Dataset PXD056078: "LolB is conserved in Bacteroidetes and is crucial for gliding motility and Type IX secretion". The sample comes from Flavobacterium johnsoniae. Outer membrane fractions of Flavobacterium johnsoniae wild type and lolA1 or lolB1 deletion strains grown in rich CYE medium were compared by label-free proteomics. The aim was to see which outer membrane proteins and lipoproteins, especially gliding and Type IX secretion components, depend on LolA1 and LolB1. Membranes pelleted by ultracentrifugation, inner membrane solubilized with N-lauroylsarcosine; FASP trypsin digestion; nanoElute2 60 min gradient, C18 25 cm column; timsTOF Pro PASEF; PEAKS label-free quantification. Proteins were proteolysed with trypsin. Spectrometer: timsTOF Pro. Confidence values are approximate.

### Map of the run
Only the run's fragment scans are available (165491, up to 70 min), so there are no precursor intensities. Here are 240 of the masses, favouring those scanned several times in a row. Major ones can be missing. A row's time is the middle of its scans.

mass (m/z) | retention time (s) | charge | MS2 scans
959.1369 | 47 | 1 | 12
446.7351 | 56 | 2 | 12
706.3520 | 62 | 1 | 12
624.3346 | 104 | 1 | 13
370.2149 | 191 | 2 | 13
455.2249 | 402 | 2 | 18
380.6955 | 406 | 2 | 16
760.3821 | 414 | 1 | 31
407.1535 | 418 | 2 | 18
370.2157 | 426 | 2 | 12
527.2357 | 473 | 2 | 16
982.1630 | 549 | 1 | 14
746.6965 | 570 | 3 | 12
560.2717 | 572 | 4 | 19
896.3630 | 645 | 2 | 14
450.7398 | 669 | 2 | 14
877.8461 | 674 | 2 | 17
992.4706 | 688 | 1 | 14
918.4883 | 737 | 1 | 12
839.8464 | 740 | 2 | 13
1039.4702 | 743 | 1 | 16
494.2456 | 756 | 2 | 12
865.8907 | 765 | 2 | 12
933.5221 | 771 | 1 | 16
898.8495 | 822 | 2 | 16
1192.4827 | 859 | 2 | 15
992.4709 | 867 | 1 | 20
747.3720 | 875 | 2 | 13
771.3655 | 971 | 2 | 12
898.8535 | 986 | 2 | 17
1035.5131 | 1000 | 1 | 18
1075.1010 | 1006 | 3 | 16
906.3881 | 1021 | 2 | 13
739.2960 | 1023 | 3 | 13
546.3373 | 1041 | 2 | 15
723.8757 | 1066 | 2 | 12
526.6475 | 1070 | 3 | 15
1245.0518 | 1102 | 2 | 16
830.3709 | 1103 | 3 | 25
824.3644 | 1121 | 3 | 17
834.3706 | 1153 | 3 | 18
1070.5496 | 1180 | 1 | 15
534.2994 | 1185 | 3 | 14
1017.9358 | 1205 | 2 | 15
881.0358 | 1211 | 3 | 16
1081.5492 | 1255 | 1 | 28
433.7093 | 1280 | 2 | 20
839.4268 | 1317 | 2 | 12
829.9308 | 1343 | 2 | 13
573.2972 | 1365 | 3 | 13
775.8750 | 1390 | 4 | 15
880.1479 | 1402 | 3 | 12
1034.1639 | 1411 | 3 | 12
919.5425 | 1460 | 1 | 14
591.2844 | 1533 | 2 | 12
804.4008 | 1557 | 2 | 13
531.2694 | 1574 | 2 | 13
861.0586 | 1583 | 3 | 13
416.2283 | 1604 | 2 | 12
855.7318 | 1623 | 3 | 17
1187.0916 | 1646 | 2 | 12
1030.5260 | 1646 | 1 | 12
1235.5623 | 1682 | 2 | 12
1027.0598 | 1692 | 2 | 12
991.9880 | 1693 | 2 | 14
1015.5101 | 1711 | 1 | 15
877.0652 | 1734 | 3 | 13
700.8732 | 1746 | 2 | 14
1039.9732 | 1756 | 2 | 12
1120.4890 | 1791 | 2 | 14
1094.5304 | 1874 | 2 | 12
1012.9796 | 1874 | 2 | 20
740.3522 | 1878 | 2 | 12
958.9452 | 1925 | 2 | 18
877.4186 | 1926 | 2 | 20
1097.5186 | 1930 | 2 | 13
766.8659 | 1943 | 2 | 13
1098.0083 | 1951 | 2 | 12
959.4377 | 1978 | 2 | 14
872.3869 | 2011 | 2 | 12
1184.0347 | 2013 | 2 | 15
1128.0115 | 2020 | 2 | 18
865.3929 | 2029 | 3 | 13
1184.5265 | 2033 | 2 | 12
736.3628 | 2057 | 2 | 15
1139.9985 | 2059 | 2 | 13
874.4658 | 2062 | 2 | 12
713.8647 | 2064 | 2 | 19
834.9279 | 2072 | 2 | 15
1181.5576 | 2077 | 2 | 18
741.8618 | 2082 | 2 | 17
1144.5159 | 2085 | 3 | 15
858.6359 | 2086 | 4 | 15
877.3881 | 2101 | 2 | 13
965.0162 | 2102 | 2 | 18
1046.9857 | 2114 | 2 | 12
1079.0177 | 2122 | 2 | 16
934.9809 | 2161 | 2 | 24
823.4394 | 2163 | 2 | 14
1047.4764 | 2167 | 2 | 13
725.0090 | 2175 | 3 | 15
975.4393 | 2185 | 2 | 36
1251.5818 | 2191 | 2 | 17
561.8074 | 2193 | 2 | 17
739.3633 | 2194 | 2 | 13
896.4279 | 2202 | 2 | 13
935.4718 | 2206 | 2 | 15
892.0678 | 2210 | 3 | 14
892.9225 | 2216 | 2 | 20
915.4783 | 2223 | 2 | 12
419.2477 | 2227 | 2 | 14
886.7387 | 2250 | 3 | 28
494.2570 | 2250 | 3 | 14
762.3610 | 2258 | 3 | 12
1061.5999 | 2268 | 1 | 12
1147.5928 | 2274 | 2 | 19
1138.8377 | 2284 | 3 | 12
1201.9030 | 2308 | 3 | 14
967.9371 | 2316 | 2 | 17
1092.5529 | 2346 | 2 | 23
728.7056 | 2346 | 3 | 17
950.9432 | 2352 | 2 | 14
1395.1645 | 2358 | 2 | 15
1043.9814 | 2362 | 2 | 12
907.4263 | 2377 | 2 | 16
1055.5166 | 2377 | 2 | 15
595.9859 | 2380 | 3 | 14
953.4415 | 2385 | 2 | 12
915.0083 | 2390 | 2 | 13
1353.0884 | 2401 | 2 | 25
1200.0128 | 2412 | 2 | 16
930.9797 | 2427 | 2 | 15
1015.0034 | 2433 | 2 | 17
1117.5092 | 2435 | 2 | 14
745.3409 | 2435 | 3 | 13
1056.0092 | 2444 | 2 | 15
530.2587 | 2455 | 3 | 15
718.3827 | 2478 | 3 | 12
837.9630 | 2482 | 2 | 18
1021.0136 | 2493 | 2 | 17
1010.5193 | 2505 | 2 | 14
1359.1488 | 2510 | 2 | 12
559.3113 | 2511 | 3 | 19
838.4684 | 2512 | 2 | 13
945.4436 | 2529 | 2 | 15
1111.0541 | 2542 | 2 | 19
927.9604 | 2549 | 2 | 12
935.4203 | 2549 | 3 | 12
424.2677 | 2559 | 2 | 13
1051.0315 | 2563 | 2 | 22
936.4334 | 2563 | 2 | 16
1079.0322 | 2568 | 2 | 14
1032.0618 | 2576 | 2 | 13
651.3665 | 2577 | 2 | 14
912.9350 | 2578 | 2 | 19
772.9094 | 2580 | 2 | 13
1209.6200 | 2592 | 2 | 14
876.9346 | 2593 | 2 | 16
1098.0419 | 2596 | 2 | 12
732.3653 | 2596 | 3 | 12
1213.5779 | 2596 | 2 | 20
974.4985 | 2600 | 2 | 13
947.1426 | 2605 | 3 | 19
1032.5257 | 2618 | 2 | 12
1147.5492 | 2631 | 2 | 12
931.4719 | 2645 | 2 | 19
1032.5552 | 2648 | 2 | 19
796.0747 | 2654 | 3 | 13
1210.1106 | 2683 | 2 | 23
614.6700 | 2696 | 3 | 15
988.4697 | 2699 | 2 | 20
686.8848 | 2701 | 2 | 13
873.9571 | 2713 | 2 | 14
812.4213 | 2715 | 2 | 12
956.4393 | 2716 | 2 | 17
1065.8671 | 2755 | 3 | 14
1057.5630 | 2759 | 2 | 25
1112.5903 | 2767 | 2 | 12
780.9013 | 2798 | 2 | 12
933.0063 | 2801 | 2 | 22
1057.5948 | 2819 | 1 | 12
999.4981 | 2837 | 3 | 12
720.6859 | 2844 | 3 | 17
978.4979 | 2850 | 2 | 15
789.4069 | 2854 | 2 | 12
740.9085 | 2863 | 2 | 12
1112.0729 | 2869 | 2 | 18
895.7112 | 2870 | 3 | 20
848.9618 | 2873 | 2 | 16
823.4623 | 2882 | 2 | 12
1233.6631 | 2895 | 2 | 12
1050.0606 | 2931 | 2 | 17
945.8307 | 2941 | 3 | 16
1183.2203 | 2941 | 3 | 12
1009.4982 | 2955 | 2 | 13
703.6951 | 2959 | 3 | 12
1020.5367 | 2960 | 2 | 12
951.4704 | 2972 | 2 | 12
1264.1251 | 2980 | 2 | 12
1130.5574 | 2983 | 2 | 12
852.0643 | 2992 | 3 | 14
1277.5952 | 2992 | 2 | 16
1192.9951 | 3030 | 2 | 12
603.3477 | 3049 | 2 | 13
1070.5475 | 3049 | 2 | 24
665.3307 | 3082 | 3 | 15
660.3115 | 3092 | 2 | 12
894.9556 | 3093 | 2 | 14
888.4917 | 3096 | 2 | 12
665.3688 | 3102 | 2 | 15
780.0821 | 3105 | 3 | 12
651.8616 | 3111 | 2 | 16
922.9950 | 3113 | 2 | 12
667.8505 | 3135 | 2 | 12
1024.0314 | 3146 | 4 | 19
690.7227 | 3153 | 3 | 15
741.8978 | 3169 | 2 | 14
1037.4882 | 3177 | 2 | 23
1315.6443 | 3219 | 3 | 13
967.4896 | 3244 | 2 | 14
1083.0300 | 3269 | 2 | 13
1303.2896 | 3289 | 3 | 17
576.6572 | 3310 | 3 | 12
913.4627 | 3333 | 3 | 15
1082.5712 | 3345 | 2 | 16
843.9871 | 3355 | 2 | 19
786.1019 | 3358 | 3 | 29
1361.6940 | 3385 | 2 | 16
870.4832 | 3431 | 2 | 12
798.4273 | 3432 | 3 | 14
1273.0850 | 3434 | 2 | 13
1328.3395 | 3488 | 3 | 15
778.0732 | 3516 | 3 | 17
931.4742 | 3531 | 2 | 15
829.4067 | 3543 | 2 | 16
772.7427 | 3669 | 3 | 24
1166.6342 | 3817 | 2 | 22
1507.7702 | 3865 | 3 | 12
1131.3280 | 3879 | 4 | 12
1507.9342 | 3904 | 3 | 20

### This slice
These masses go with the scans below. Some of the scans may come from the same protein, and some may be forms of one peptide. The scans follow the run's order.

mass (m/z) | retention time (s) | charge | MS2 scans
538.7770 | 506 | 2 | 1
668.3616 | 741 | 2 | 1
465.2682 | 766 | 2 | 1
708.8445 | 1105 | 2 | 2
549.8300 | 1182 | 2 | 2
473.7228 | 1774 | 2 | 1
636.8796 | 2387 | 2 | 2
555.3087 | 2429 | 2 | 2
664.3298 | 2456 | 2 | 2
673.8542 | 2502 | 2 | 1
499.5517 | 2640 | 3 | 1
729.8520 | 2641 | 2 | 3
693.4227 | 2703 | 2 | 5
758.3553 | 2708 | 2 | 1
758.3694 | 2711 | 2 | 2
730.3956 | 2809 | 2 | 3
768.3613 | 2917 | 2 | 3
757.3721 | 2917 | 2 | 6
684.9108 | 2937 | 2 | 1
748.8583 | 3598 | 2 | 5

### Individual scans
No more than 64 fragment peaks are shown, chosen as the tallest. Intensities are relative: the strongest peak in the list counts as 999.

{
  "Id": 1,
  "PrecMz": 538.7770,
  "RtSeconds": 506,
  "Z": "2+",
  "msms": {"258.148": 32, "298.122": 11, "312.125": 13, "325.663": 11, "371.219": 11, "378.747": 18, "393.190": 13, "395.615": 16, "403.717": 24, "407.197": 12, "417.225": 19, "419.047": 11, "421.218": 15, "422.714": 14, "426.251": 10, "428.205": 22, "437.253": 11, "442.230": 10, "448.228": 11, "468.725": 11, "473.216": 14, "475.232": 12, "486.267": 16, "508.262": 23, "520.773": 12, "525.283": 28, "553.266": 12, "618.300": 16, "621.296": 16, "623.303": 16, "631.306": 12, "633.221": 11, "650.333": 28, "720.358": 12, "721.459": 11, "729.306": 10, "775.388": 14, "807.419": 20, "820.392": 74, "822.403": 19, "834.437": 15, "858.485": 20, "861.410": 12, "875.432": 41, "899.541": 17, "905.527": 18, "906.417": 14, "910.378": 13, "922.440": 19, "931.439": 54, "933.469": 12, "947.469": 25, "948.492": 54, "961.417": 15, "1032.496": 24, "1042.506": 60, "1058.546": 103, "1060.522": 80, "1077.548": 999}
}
Fragment annotation: none
Sequence: unknown

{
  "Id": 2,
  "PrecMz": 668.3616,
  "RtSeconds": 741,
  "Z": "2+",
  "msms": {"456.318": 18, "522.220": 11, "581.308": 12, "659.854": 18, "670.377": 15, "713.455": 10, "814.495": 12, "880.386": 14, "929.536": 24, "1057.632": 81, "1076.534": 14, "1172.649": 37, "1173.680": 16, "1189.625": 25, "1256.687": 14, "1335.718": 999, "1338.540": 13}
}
Fragment annotation:
- 456.318: y4+
- 713.455: y6+ +KE
- 814.495: y7+ +T
- 929.536: y8+ +D
- 1057.632: y9+ +K
- 1172.649: y10+ +D
- 522.220: b4+
- 1076.534: b9+
- 1189.625: b10+ +I
- 659.854: precursor-NH3++
- 1335.718: precursor+
Sequence: YDKDTKEPVIK (99%)
From: Small ribosomal subunit protein uS8 (rpsH, A5FN07)

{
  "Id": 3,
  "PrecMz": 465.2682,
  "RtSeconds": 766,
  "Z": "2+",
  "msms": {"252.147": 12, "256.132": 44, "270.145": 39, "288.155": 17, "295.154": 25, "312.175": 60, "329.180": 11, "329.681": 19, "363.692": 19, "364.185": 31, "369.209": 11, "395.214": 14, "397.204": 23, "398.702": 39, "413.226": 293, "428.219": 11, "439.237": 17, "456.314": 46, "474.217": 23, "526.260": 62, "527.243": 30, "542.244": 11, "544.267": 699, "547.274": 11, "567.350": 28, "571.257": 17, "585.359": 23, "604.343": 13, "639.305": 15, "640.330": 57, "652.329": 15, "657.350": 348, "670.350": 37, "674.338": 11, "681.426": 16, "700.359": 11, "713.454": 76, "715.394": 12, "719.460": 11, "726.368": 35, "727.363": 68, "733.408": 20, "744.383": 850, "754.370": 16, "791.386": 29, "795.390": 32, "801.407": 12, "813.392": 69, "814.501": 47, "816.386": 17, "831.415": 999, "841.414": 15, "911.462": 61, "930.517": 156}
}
Relative to scan 2, the neutral mass is about 406.19 Da lighter. The peaks in common include scan 2's y4+, y6+ and y7+.
Fragment annotation:
- 456.314: y4+
- 585.359: y5+ +E
- 713.454: y6+ +K
- 814.501: y7+ +T
- 474.217: b4+
- 567.350: y5-H2O+
- 652.329: b6-H2O+
Sequence: DTKEPVIK (90%)
From: Small ribosomal subunit protein uS8 (rpsH, A5FN07)

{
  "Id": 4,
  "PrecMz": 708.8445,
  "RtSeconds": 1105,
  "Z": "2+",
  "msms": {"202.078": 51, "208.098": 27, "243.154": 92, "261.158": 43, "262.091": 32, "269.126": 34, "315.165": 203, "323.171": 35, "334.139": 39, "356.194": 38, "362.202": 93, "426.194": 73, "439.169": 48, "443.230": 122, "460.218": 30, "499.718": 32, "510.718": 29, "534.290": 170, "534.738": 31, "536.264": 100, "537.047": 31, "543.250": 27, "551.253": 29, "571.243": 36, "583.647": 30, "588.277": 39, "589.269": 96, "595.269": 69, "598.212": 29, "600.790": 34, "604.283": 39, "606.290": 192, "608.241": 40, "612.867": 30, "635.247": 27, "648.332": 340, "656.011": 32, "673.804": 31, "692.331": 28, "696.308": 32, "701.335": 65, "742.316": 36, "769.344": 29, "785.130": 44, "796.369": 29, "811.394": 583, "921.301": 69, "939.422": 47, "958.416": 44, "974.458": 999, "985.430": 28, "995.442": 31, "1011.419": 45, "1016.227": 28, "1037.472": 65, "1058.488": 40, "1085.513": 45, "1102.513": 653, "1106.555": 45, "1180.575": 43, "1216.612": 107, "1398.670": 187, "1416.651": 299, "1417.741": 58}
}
Fragment annotation:
- 261.158: y2+ +NK
- 362.202: y3+ +T
- 534.290: y5+ +TA
- 648.332: y6+ +N
- 811.394: y7+ +Y
- 974.458: y8+ +Y
- 1102.513: y9+ +Q
- 315.165: b3+ +SNI
- 443.230: b4+ +Q
- 606.290: b5+ +Y
- 769.344: b6+ +Y
- 543.250: y9-NH3++
- 426.194: b4-NH3+
- 588.277: b5-H2O+
- 589.269: b5-NH3+
- 1037.472: b9-H2O+
- 356.194: int(NIQ)
Sequence: SNIQYYNTATNK (99%)
From: Lipase (BKM63_12055, A0A1J7CQ77)

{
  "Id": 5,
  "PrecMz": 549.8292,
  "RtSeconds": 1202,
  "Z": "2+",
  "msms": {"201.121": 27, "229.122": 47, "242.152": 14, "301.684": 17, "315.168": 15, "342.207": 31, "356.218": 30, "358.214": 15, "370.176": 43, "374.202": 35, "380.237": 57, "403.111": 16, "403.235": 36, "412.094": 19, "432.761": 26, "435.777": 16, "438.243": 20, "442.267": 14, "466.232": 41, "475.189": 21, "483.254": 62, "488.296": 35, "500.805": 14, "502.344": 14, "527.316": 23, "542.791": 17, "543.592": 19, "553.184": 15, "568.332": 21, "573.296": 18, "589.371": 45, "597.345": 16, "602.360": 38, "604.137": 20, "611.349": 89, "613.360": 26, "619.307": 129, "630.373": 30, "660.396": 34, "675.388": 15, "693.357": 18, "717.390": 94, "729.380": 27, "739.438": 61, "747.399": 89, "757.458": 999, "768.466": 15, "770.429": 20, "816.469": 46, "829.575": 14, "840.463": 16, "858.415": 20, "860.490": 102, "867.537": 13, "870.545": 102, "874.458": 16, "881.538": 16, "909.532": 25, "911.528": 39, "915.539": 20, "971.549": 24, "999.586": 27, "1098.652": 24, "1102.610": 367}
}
Fragment annotation:
- 502.344: y4+
- 589.371: y5+ +S
- 660.396: y6+ +A
- 757.458: y7+ +P
- 870.545: y8+ +I
- 435.777: y8++
- 999.586: y9+ +E
- 229.122: b2+ +VE
- 342.207: b3+ +I
- 739.438: y7-H2O+
- 693.357: b7-H2O+
- 201.121: a2+
- 1098.652: precursor+
- 315.168: int(SNL)
- 370.176: int(PASN)
Sequence: VEIPASNLKK (99%)
From: Small ribosomal subunit protein uS8 (rpsH, A5FN07)

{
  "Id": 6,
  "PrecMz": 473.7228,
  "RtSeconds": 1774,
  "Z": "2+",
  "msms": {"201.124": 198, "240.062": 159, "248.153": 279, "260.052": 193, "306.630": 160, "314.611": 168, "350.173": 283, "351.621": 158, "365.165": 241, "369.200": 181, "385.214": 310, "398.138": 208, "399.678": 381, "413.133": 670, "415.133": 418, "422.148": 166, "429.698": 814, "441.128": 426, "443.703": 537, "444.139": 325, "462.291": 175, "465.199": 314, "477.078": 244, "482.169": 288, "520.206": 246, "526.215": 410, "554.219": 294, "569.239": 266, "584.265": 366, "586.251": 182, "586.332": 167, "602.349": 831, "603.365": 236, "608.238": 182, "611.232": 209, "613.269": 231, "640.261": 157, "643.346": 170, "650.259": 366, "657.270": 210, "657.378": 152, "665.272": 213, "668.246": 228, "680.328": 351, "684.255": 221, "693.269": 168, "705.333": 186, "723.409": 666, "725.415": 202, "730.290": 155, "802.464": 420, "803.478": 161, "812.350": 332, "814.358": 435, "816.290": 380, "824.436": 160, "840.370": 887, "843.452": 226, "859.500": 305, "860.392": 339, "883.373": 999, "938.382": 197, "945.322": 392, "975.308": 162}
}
Fragment annotation: none
Sequence: unassigned

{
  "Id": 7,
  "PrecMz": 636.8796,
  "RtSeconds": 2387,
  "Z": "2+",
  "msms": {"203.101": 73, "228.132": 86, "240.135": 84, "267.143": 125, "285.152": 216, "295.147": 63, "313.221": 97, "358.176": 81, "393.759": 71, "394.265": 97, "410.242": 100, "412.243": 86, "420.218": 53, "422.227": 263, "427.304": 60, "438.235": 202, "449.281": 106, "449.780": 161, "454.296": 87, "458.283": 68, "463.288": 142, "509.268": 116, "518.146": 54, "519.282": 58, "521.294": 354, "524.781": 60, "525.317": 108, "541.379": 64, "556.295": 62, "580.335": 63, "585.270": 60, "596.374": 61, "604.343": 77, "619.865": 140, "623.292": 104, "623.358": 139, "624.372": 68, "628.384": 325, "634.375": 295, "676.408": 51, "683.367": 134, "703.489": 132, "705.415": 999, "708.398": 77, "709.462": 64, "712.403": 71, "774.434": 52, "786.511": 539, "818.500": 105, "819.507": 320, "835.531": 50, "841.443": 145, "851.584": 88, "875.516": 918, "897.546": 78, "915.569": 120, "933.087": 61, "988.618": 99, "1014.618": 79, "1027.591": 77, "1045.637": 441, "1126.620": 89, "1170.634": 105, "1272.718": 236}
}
Fragment annotation:
- 422.227: y4+
- 521.294: y5+ +V
- 634.375: y6+ +I
- 705.415: y7+ +A
- 818.500: y8+ +I
- 875.516: y9+ +G
- 988.618: y10+ +L
- 1045.637: y11+ +G
- 580.335: y12++ +N
- 228.132: b2+ +LN
- 285.152: b3+ +G
- 267.143: b3-H2O+
- 438.235: b5-NH3+
Sequence: LNGLGIAIVSTSK (99%)
From: Small ribosomal subunit protein uS8 (rpsH, A5FN07)

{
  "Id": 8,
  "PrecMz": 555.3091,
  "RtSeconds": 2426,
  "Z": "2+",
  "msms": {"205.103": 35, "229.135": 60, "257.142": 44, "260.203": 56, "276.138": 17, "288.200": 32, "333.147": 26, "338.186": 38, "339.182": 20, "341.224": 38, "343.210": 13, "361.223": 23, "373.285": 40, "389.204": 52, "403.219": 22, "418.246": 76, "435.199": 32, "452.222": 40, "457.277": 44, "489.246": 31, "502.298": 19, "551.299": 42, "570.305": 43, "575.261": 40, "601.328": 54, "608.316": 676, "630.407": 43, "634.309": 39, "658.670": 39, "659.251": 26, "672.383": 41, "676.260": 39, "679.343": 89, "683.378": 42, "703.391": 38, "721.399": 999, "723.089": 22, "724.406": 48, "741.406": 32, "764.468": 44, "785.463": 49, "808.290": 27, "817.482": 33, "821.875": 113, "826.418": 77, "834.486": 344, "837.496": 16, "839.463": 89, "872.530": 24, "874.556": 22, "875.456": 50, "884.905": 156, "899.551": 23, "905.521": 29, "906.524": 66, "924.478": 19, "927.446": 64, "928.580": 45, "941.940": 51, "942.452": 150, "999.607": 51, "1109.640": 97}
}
Fragment annotation:
- 338.186: y2+ +YR
- 452.222: y3+ +N
- 551.299: y4+ +V
- 608.316: y5+ +G
- 721.399: y6+ +I
- 834.486: y7+ +I
- 905.521: y8+ +A
- 276.138: b3+ +GFA
- 502.298: b5+ +II
- 435.199: y3-NH3+
Sequence: GFAIIGVNYR (99%)
From: Lipase (BKM63_12055, A0A1J7CQ77)

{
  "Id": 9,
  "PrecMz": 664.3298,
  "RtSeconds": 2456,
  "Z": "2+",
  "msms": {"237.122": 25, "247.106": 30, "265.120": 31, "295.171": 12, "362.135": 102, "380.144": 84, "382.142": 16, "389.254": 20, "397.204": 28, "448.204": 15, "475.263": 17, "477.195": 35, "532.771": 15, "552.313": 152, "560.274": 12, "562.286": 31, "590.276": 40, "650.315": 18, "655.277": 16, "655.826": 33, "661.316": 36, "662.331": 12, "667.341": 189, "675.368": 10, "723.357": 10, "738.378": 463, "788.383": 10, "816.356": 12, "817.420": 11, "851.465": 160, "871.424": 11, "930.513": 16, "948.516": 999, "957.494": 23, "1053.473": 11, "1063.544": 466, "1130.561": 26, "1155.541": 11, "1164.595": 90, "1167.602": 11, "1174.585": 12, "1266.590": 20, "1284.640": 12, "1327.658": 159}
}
Fragment annotation:
- 389.254: y3+ +LTR
- 552.313: y4+ +Y
- 667.341: y5+ +D
- 738.378: y6+ +A
- 851.465: y7+ +I
- 948.516: y8+ +P
- 1063.544: y9+ +D
- 1164.595: y10+ +T
- 265.120: b2+ +YT
- 380.144: b3+ +D
- 477.195: b4+ +P
- 590.276: b5+ +I
- 661.316: b6+ +A
- 650.315: y5-NH3+
- 930.513: y8-H2O+
- 247.106: b2-H2O+
- 362.135: b3-H2O+
- 237.122: a2+
- 562.286: a5+
- 655.826: precursor-NH3++
- 1327.658: precursor+
- 560.274: int(PIADY)
Sequence: YTDPIADYLTR (99%)
From: Small ribosomal subunit protein uS8 (rpsH, A5FN07)

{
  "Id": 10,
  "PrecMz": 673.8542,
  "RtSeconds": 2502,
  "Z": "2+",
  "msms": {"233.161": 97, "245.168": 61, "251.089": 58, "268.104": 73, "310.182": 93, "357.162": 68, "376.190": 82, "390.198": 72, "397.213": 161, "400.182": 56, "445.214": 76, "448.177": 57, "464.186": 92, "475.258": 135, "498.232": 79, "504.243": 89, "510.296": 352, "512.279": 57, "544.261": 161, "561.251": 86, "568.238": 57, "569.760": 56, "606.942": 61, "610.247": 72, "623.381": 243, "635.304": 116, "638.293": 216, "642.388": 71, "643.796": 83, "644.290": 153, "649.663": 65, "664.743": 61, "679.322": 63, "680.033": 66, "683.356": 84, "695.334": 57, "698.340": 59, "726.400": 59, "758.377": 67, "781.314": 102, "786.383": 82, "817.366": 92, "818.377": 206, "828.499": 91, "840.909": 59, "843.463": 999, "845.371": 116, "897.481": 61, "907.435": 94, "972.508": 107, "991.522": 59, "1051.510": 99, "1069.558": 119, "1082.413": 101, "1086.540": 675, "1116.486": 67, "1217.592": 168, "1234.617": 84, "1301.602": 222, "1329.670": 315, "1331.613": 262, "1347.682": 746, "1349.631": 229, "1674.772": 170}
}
Fragment annotation:
- 310.182: y2+ +YK
- 397.213: y3+ +S
- 510.296: y4+ +L
- 623.381: y5+ +I
- 843.463: y7+ +GY
- 1086.540: y9+ +DQ
- 376.190: b3+ +LFD
- 504.243: b4+ +Q
- 233.161: a2+
Sequence: LFDQGYILSYK (99%)
From: Small ribosomal subunit protein uS8 (rpsH, A5FN07)

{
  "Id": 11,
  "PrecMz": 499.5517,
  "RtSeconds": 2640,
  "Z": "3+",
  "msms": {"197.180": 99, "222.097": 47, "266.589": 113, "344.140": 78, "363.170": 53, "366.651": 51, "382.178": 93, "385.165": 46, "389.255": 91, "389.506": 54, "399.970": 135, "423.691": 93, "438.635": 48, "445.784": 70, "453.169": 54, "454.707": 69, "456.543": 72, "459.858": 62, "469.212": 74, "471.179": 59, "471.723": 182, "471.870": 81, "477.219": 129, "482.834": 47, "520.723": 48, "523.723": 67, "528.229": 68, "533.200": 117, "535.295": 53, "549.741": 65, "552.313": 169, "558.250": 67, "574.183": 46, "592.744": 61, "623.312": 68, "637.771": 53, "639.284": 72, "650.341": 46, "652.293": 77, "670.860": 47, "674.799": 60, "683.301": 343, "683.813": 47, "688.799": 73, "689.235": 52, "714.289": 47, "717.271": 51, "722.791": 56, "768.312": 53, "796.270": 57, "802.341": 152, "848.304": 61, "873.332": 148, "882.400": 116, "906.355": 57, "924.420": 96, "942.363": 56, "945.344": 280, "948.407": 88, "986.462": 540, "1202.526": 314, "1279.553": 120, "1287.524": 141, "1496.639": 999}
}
Fragment annotation:
- 389.255: y3+ +LTR
- 552.313: y4+ +Y
- 986.462: y8+
- 1202.526: y10+ +TD
- 683.301: y11++ +Y
- 945.344: b8+
- 535.295: y4-NH3+
- 344.140: y5-H2O++
- 674.799: y11-NH3++
- 1496.639: precursor+
Sequence: MYTDPIADYLTR with a calcium ion in place of two protons (+37.947 Da) (unlocalised) (40%); alternatively anything else (60%)
From: Small ribosomal subunit protein uS8 (rpsH, A5FN07), if the peptide is right

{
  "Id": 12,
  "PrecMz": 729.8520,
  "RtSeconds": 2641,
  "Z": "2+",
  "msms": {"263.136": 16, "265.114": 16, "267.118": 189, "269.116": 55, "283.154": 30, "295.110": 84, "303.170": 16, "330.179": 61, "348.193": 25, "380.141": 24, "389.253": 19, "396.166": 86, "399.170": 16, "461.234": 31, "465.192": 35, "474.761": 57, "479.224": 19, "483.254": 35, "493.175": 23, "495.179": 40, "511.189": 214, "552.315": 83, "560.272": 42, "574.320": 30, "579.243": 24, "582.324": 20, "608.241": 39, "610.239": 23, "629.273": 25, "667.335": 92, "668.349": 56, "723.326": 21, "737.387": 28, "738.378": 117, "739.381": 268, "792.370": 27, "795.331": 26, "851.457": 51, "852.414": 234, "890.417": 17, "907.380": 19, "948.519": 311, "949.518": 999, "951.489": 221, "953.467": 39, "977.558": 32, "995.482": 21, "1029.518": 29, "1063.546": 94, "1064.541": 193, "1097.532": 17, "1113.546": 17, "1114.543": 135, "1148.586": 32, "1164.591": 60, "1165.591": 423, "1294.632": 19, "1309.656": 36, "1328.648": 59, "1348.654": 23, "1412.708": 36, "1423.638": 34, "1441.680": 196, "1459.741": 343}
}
Compared with scan 9, the neutral mass is about 131.04 Da heavier. Recurring here: scan 9's y3+, y4+, y5+, y6+, y7+, y8+, y9+ and y10+. Shifted by that mass: scan 9's b2+ to 396.166 (b3+ here), b3+ to 511.189 (b4+ here), b4+ to 608.241 (b5+ here), b6+ to 792.370 (b7+ here).
Fragment annotation:
- 389.253: y3+ +LTR
- 552.315: y4+ +Y
- 667.335: y5+ +D
- 738.378: y6+ +A
- 851.457: y7+ +I
- 948.519: y8+ +P
- 474.761: y8++
- 1063.546: y9+ +D
- 1164.591: y10+ +T
- 295.110: b2+ +MY
- 396.166: b3+ +T
- 511.189: b4+ +D
- 608.241: b5+ +P
- 792.370: b7+ +IA
- 907.380: b8+ +D
- 1309.656: y11-H2O+
- 493.175: b4-H2O+
- 267.118: a2+
- 560.272: int(PIADY)
Sequence: MYTDPIADYLTR (99%)
From: Small ribosomal subunit protein uS8 (rpsH, A5FN07)

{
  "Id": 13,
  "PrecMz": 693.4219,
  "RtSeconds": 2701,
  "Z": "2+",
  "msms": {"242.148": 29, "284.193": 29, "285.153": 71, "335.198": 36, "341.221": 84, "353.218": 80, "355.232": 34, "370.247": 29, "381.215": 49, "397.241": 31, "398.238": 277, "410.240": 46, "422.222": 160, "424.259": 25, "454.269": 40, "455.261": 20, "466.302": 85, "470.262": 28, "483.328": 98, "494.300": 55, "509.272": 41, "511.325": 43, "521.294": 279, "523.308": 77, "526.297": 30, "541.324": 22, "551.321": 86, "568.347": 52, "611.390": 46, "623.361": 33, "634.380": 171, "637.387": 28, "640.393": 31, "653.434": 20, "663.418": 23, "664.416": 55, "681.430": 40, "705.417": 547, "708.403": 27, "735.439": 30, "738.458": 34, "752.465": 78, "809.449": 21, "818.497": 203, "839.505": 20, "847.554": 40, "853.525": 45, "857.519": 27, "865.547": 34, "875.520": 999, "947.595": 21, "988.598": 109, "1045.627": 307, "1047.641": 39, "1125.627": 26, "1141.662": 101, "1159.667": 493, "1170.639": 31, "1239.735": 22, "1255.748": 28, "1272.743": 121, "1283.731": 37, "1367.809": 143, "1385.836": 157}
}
Compared with scan 7, this peptide measures about 113.08 Da heavier. Recurring here: scan 7's y4+, y5+, y6+, y7+, y8+, y9+, y10+ and y11+. Moved by the same mass: scan 7's b2+ to 341.221 (b3+ here), b3+ to 398.238 (b4+ here).
Fragment annotation:
- 335.198: y3+ +TSK
- 422.222: y4+ +S
- 521.294: y5+ +V
- 634.380: y6+ +I
- 705.417: y7+ +A
- 818.497: y8+ +I
- 875.520: y9+ +G
- 988.598: y10+ +L
- 1045.627: y11+ +G
- 523.308: y11++
- 1159.667: y12+ +N
- 1272.743: y13+ +L
- 341.221: b3+ +ILN
- 398.238: b4+ +G
- 511.325: b5+ +L
- 568.347: b6+ +G
- 681.430: b7+ +I
- 752.465: b8+ +A
- 865.547: b9+ +I
- 1239.735: b13+
- 857.519: y9-H2O+
- 1141.662: y12-H2O+
- 1255.748: y13-NH3+
- 381.215: b4-NH3+
- 494.300: b5-NH3+
- 551.321: b6-NH3+
- 663.418: b7-H2O+
- 664.416: b7-NH3+
- 735.439: b8-NH3+
- 847.554: b9-H2O+
- 947.595: b10-NH3+
- 370.247: a4+
- 483.328: a5+
- 653.434: a7+
- 1385.836: precursor+
- 242.148: int(GIA)
- 355.232: int(LGIA)
Sequence: ILNGLGIAIVSTSK (99%)
From: Small ribosomal subunit protein uS8 (rpsH, A5FN07)

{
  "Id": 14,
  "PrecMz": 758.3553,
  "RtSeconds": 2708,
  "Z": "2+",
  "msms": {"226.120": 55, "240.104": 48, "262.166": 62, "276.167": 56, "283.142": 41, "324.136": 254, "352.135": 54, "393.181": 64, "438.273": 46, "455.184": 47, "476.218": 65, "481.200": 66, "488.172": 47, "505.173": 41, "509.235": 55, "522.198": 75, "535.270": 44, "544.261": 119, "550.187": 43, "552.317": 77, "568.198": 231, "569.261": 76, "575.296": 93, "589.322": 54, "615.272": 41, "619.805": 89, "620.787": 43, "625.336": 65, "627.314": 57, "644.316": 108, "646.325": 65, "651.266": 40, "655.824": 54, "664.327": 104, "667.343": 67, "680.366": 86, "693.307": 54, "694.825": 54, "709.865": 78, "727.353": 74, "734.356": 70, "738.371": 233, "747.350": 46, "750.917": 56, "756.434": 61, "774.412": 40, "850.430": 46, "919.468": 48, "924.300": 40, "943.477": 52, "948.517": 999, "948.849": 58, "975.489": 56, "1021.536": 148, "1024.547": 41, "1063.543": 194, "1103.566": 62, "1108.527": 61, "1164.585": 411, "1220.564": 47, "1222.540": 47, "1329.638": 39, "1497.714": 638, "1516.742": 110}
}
Fragment annotation:
- 276.167: y2+ +TR
- 552.317: y4+ +YL
- 667.343: y5+ +D
- 738.371: y6+ +A
- 948.517: y8+ +PI
- 1063.543: y9+ +D
- 1164.585: y10+ +T
- 664.327: y11++ +Y
- 352.135: b2+ +[Carbamidomethyl]-MY
- 568.198: b4+ +TD
- 655.824: y11-NH3++
- 550.187: b4-H2O+
- 1222.540: b10-H2O+
- 324.136: a2+
Sequence: [Carbamidomethyl]-MYTDPIADYLTR (50%); alternatively M[Carbamidomethyl]YTDPIADYLTR (40%)
From: Small ribosomal subunit protein uS8 (rpsH, A5FN07)

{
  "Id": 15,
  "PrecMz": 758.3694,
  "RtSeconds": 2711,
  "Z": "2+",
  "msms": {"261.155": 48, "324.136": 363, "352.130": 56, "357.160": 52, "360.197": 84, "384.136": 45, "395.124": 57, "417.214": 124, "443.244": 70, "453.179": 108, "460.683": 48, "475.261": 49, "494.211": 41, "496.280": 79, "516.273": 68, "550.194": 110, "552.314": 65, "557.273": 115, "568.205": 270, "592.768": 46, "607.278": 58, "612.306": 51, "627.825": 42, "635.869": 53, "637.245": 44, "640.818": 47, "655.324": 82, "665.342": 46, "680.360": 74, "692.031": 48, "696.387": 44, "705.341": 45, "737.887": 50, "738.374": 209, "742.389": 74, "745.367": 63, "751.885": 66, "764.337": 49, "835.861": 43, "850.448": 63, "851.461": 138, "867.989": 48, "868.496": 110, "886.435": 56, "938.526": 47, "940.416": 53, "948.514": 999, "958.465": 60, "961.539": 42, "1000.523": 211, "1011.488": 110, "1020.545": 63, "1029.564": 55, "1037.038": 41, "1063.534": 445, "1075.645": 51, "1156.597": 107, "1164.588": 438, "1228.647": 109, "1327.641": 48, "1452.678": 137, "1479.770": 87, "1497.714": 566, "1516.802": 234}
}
Fragment annotation:
- 552.314: y4+
- 738.374: y6+ +AD
- 851.461: y7+ +I
- 948.514: y8+ +P
- 1063.534: y9+ +D
- 1164.588: y10+ +T
- 1327.641: y11+ +Y
- 352.130: b2+ +[Carbamidomethyl]-MY
- 453.179: b3+ +T
- 568.205: b4+ +D
- 655.324: y11-H2O++
- 550.194: b4-H2O+
- 324.136: a2+
Sequence: [Carbamidomethyl]-MYTDPIADYLTR (45%); alternatively M[Carbamidomethyl]YTDPIADYLTR (45%)
From: Small ribosomal subunit protein uS8 (rpsH, A5FN07)

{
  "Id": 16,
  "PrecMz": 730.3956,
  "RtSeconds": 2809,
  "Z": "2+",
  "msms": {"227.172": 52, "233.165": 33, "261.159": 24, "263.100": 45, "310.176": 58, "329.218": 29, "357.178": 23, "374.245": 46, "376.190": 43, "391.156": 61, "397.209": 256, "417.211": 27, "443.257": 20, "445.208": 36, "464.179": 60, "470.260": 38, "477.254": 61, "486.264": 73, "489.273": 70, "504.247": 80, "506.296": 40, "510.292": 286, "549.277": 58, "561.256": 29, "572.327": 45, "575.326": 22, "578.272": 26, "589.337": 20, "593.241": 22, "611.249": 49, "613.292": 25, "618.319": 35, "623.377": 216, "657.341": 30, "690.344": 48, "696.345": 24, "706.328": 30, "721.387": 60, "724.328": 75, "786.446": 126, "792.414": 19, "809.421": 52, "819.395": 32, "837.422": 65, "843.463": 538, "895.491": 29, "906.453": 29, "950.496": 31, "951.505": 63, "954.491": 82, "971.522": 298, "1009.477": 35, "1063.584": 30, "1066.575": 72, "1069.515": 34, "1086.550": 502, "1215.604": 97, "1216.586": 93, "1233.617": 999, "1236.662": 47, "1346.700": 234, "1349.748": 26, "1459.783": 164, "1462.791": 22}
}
Relative to scan 10, this peptide measures about 113.08 Da heavier. The peaks in common include scan 10's y2+, y3+, y4+, y5+, y7+ and y9+. Moved by the same mass: scan 10's b3+ to 489.273 (b4+ here).
Fragment annotation:
- 310.176: y2+ +YK
- 397.209: y3+ +S
- 510.292: y4+ +L
- 623.377: y5+ +I
- 786.446: y6+ +Y
- 843.463: y7+ +G
- 971.522: y8+ +Q
- 486.264: y8++
- 1086.550: y9+ +D
- 1233.617: y10+ +F
- 1346.700: y11+ +L
- 374.245: b3+ +ILF
- 489.273: b4+ +D
- 837.422: b7+ +QGY
- 950.496: b8+ +I
- 1063.584: b9+ +L
- 954.491: y8-NH3+
- 477.254: y8-H2O++
- 1069.515: y9-NH3+
- 1215.604: y10-H2O+
- 1216.586: y10-NH3+
- 809.421: a7+
- 721.387: precursor-H2O++
- 1459.783: precursor+
- 233.165: int(LF-CO)
- 261.159: int(LF)
- 376.190: int(LFD)
- 464.179: int(DQGY)
- 504.247: int(LFDQ)
Sequence: ILFDQGYILSYK (99%)
From: Small ribosomal subunit protein uS8 (rpsH, A5FN07)

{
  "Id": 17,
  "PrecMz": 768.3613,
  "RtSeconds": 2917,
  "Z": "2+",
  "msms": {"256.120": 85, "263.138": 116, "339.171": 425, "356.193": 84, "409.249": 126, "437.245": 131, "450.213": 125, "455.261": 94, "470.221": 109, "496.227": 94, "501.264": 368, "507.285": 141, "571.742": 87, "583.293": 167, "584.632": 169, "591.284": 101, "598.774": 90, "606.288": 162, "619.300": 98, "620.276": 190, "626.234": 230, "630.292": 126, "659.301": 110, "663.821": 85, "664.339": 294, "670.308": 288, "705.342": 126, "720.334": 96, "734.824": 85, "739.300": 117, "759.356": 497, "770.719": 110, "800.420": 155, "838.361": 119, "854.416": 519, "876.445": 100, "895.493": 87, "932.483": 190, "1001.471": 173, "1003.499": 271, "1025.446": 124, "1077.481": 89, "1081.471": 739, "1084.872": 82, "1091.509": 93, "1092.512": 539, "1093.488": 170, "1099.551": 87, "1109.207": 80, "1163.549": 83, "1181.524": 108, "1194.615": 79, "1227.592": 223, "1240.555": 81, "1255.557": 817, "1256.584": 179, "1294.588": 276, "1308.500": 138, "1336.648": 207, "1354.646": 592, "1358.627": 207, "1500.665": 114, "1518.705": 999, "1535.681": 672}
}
Fragment annotation:
- 1081.471: y9+
- 1294.588: y11+ +NV
- 356.193: b3+ +QLN
- 455.261: b4+ +V
- 720.334: b7+ +GGE[Cation:Na]
- 932.483: b9+ +VI
- 1092.512: b10+ +C[Carbamidomethyl]
- 1354.646: b12+ +YV
- 263.138: y2-H2O+
- 339.171: b3-NH3+
- 437.245: b4-H2O+
- 1336.648: b12-H2O+
- 759.356: precursor-H2O++
Sequence: QLNVGGEVIC[Carbamidomethyl]YVY, carrying a sodium ion in place of a proton (+21.982 Da) at an undetermined site (90%)
From: Small ribosomal subunit protein uS8 (rpsH, A5FN07)

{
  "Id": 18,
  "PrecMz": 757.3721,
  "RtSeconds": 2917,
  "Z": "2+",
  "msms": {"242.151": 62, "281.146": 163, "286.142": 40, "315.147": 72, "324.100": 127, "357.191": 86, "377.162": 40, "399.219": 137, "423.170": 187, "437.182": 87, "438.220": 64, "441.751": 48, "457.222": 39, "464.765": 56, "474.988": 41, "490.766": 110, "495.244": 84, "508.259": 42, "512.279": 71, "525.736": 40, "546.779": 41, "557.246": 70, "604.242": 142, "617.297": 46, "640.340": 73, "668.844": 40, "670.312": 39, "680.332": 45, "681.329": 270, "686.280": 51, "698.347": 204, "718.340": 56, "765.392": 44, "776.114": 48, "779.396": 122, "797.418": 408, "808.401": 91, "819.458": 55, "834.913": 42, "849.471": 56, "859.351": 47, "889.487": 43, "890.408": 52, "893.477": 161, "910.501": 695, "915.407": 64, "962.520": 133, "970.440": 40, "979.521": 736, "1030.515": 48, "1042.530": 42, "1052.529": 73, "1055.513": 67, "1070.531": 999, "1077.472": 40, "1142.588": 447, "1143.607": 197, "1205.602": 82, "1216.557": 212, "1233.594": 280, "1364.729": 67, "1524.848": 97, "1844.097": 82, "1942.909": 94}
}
Relative to scan 17, this peptide measures about 21.98 Da lighter. Shifted by that mass: scan 17's b7+ to 698.347, b9+ to 910.501, b10+ to 1070.531.
Fragment annotation:
- 281.146: y2+ +VY
- 604.242: y4+ +C[Carbamidomethyl]Y
- 242.151: b2+ +QL
- 512.279: b5+ +NVG
- 698.347: b7+ +GE
- 797.418: b8+ +V
- 910.501: b9+ +I
- 1070.531: b10+ +C[Carbamidomethyl]
- 1233.594: b11+ +Y
- 680.332: b7-H2O+
- 681.329: b7-NH3+
- 779.396: b8-H2O+
- 893.477: b9-NH3+
- 1052.529: b10-H2O+
- 1216.557: b11-NH3+
- 1042.530: a10+
- 1205.602: a11+
- 286.142: int(GEV)
- 324.100: int(C[Carbamidomethyl]Y)
- 423.170: int(C[Carbamidomethyl]YV)
- 437.182: int(IC[Carbamidomethyl]Y)
Sequence: QLNVGGEVIC[Carbamidomethyl]YVY (99%)
From: Small ribosomal subunit protein uS8 (rpsH, A5FN07)

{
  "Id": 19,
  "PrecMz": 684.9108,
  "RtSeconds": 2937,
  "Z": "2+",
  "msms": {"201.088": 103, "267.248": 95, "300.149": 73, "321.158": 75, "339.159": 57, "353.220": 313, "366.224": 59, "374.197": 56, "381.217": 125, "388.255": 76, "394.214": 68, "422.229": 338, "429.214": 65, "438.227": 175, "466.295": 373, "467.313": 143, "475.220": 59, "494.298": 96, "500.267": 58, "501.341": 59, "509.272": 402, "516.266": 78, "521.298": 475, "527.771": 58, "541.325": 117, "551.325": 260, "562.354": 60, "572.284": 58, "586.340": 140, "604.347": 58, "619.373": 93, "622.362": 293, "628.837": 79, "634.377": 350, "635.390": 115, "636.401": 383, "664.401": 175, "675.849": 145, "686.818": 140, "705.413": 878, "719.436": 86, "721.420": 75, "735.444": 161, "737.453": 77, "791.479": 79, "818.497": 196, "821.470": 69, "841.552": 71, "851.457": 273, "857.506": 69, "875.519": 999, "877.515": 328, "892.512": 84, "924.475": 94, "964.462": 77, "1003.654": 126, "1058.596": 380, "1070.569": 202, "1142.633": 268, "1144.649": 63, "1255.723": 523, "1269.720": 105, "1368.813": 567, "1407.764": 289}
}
Relative to scan 13, the neutral mass is about 17.02 Da lighter. Recurring here: that scan's y4+, y5+, y6+, y7+, y8+ and y9+. Shifted by that mass: scan 13's b4+ to 381.217, b5+ to 494.298, b6+ to 551.325, b7+ to 664.401, b8+ to 735.444.
Fragment annotation:
- 422.229: y4+
- 521.298: y5+ +V
- 634.377: y6+ +I
- 705.413: y7+ +A
- 818.497: y8+ +I
- 875.519: y9+ +G
- 1142.633: y12+ +N[Ammonia-loss]GL
- 1255.723: y13+ +L
- 381.217: b4+
- 494.298: b5+ +L
- 551.325: b6+ +G
- 664.401: b7+ +I
- 735.444: b8+ +A
- 857.506: y9-H2O+
- 353.220: a4+
- 1368.813: precursor+
Sequence: ILN[Ammonia-loss]GLGIAIVSTSK (70%); alternatively anything else (30%)
From: Small ribosomal subunit protein uS8 (rpsH, A5FN07), if the peptide is right

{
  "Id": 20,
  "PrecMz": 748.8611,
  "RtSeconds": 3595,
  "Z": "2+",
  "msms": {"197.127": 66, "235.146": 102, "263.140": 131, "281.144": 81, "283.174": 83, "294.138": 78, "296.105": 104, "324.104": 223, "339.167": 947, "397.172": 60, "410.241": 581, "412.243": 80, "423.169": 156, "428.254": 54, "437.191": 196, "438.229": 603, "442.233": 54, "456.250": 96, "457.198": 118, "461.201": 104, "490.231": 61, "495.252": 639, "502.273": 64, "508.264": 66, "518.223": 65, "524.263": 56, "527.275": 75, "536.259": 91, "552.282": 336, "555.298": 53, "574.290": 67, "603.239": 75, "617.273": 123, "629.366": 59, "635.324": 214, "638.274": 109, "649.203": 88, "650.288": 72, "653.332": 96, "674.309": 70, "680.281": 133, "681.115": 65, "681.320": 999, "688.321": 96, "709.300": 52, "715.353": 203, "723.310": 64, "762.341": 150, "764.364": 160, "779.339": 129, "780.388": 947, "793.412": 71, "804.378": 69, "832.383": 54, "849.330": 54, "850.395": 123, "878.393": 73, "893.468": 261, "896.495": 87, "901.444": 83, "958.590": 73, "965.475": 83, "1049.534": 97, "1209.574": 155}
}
Relative to scan 18, this peptide measures about 17.02 Da lighter. Recurring here: scan 18's y2+. Shifted by that mass: that scan's b5+ to 495.252, b7+ to 681.320, b8+ to 780.388, b9+ to 893.468.
Fragment annotation:
- 281.144: y2+ +VY
- 339.167: b3+ +[Gln->pyro-Glu]-QLN
- 438.229: b4+ +V
- 495.252: b5+ +G
- 552.282: b6+ +G
- 681.320: b7+ +E
- 780.388: b8+ +V
- 893.468: b9+ +I
- 263.140: y2-H2O+
- 197.127: a2+
- 410.241: a4+
- 423.169: int(C[Carbamidomethyl]YV)
Sequence: [Gln->pyro-Glu]-QLNVGGEVIC[Carbamidomethyl]YVY (99%)
From: Small ribosomal subunit protein uS8 (rpsH, A5FN07)

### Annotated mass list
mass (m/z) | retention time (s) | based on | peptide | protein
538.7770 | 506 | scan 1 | unassigned | -
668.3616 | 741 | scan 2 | YDKDTKEPVIK | rpsH
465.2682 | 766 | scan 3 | DTKEPVIK | rpsH
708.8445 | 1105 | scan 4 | SNIQYYNTATNK | Lipase (A0A1J7CQ77)
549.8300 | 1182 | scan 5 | VEIPASNLKK | rpsH
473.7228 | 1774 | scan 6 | unassigned | -
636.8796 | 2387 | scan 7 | LNGLGIAIVSTSK | rpsH
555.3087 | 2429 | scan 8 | GFAIIGVNYR | Lipase (A0A1J7CQ77)
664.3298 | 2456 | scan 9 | YTDPIADYLTR | rpsH
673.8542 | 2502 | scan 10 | LFDQGYILSYK | rpsH
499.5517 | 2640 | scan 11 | MYTDPIADYLTR with a calcium ion in place of two protons (+37.947 Da) (unlocalised) (only a guess) | rpsH, if the peptide is right
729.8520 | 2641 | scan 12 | MYTDPIADYLTR | rpsH
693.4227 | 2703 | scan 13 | ILNGLGIAIVSTSK | rpsH
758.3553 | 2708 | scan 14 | [Carbamidomethyl]-MYTDPIADYLTR (site uncertain) | rpsH
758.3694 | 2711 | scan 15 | [Carbamidomethyl]-MYTDPIADYLTR (site uncertain) | rpsH
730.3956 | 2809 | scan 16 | ILFDQGYILSYK | rpsH
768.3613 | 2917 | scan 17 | QLNVGGEVIC[Carbamidomethyl]YVY plus a sodium ion in place of a proton (+21.982 Da), site not determined | rpsH
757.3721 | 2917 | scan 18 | QLNVGGEVIC[Carbamidomethyl]YVY | rpsH
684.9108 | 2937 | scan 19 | ILN[Ammonia-loss]GLGIAIVSTSK (uncertain) | rpsH, if the peptide is right
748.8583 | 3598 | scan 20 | [Gln->pyro-Glu]-QLNVGGEVIC[Carbamidomethyl]YVY | rpsH

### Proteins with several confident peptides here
- Scans 2, 3, 5, 7, 9, 10, 12, 13, 14, 15, 16, 17, 18 and 20: 10 peptides of Small ribosomal subunit protein uS8 (rpsH, A5FN07). These scans cover residues 1-12, 24-33, 38-49, 65-75, 97-110 and 120-132 of its 132 residues. Scans 11 and 19 may belong here too.
- Scans 4 and 8: 2 peptides of Lipase (BKM63_12055, A0A1J7CQ77). These scans cover residues 28-39 and 87-96 of its 274 residues.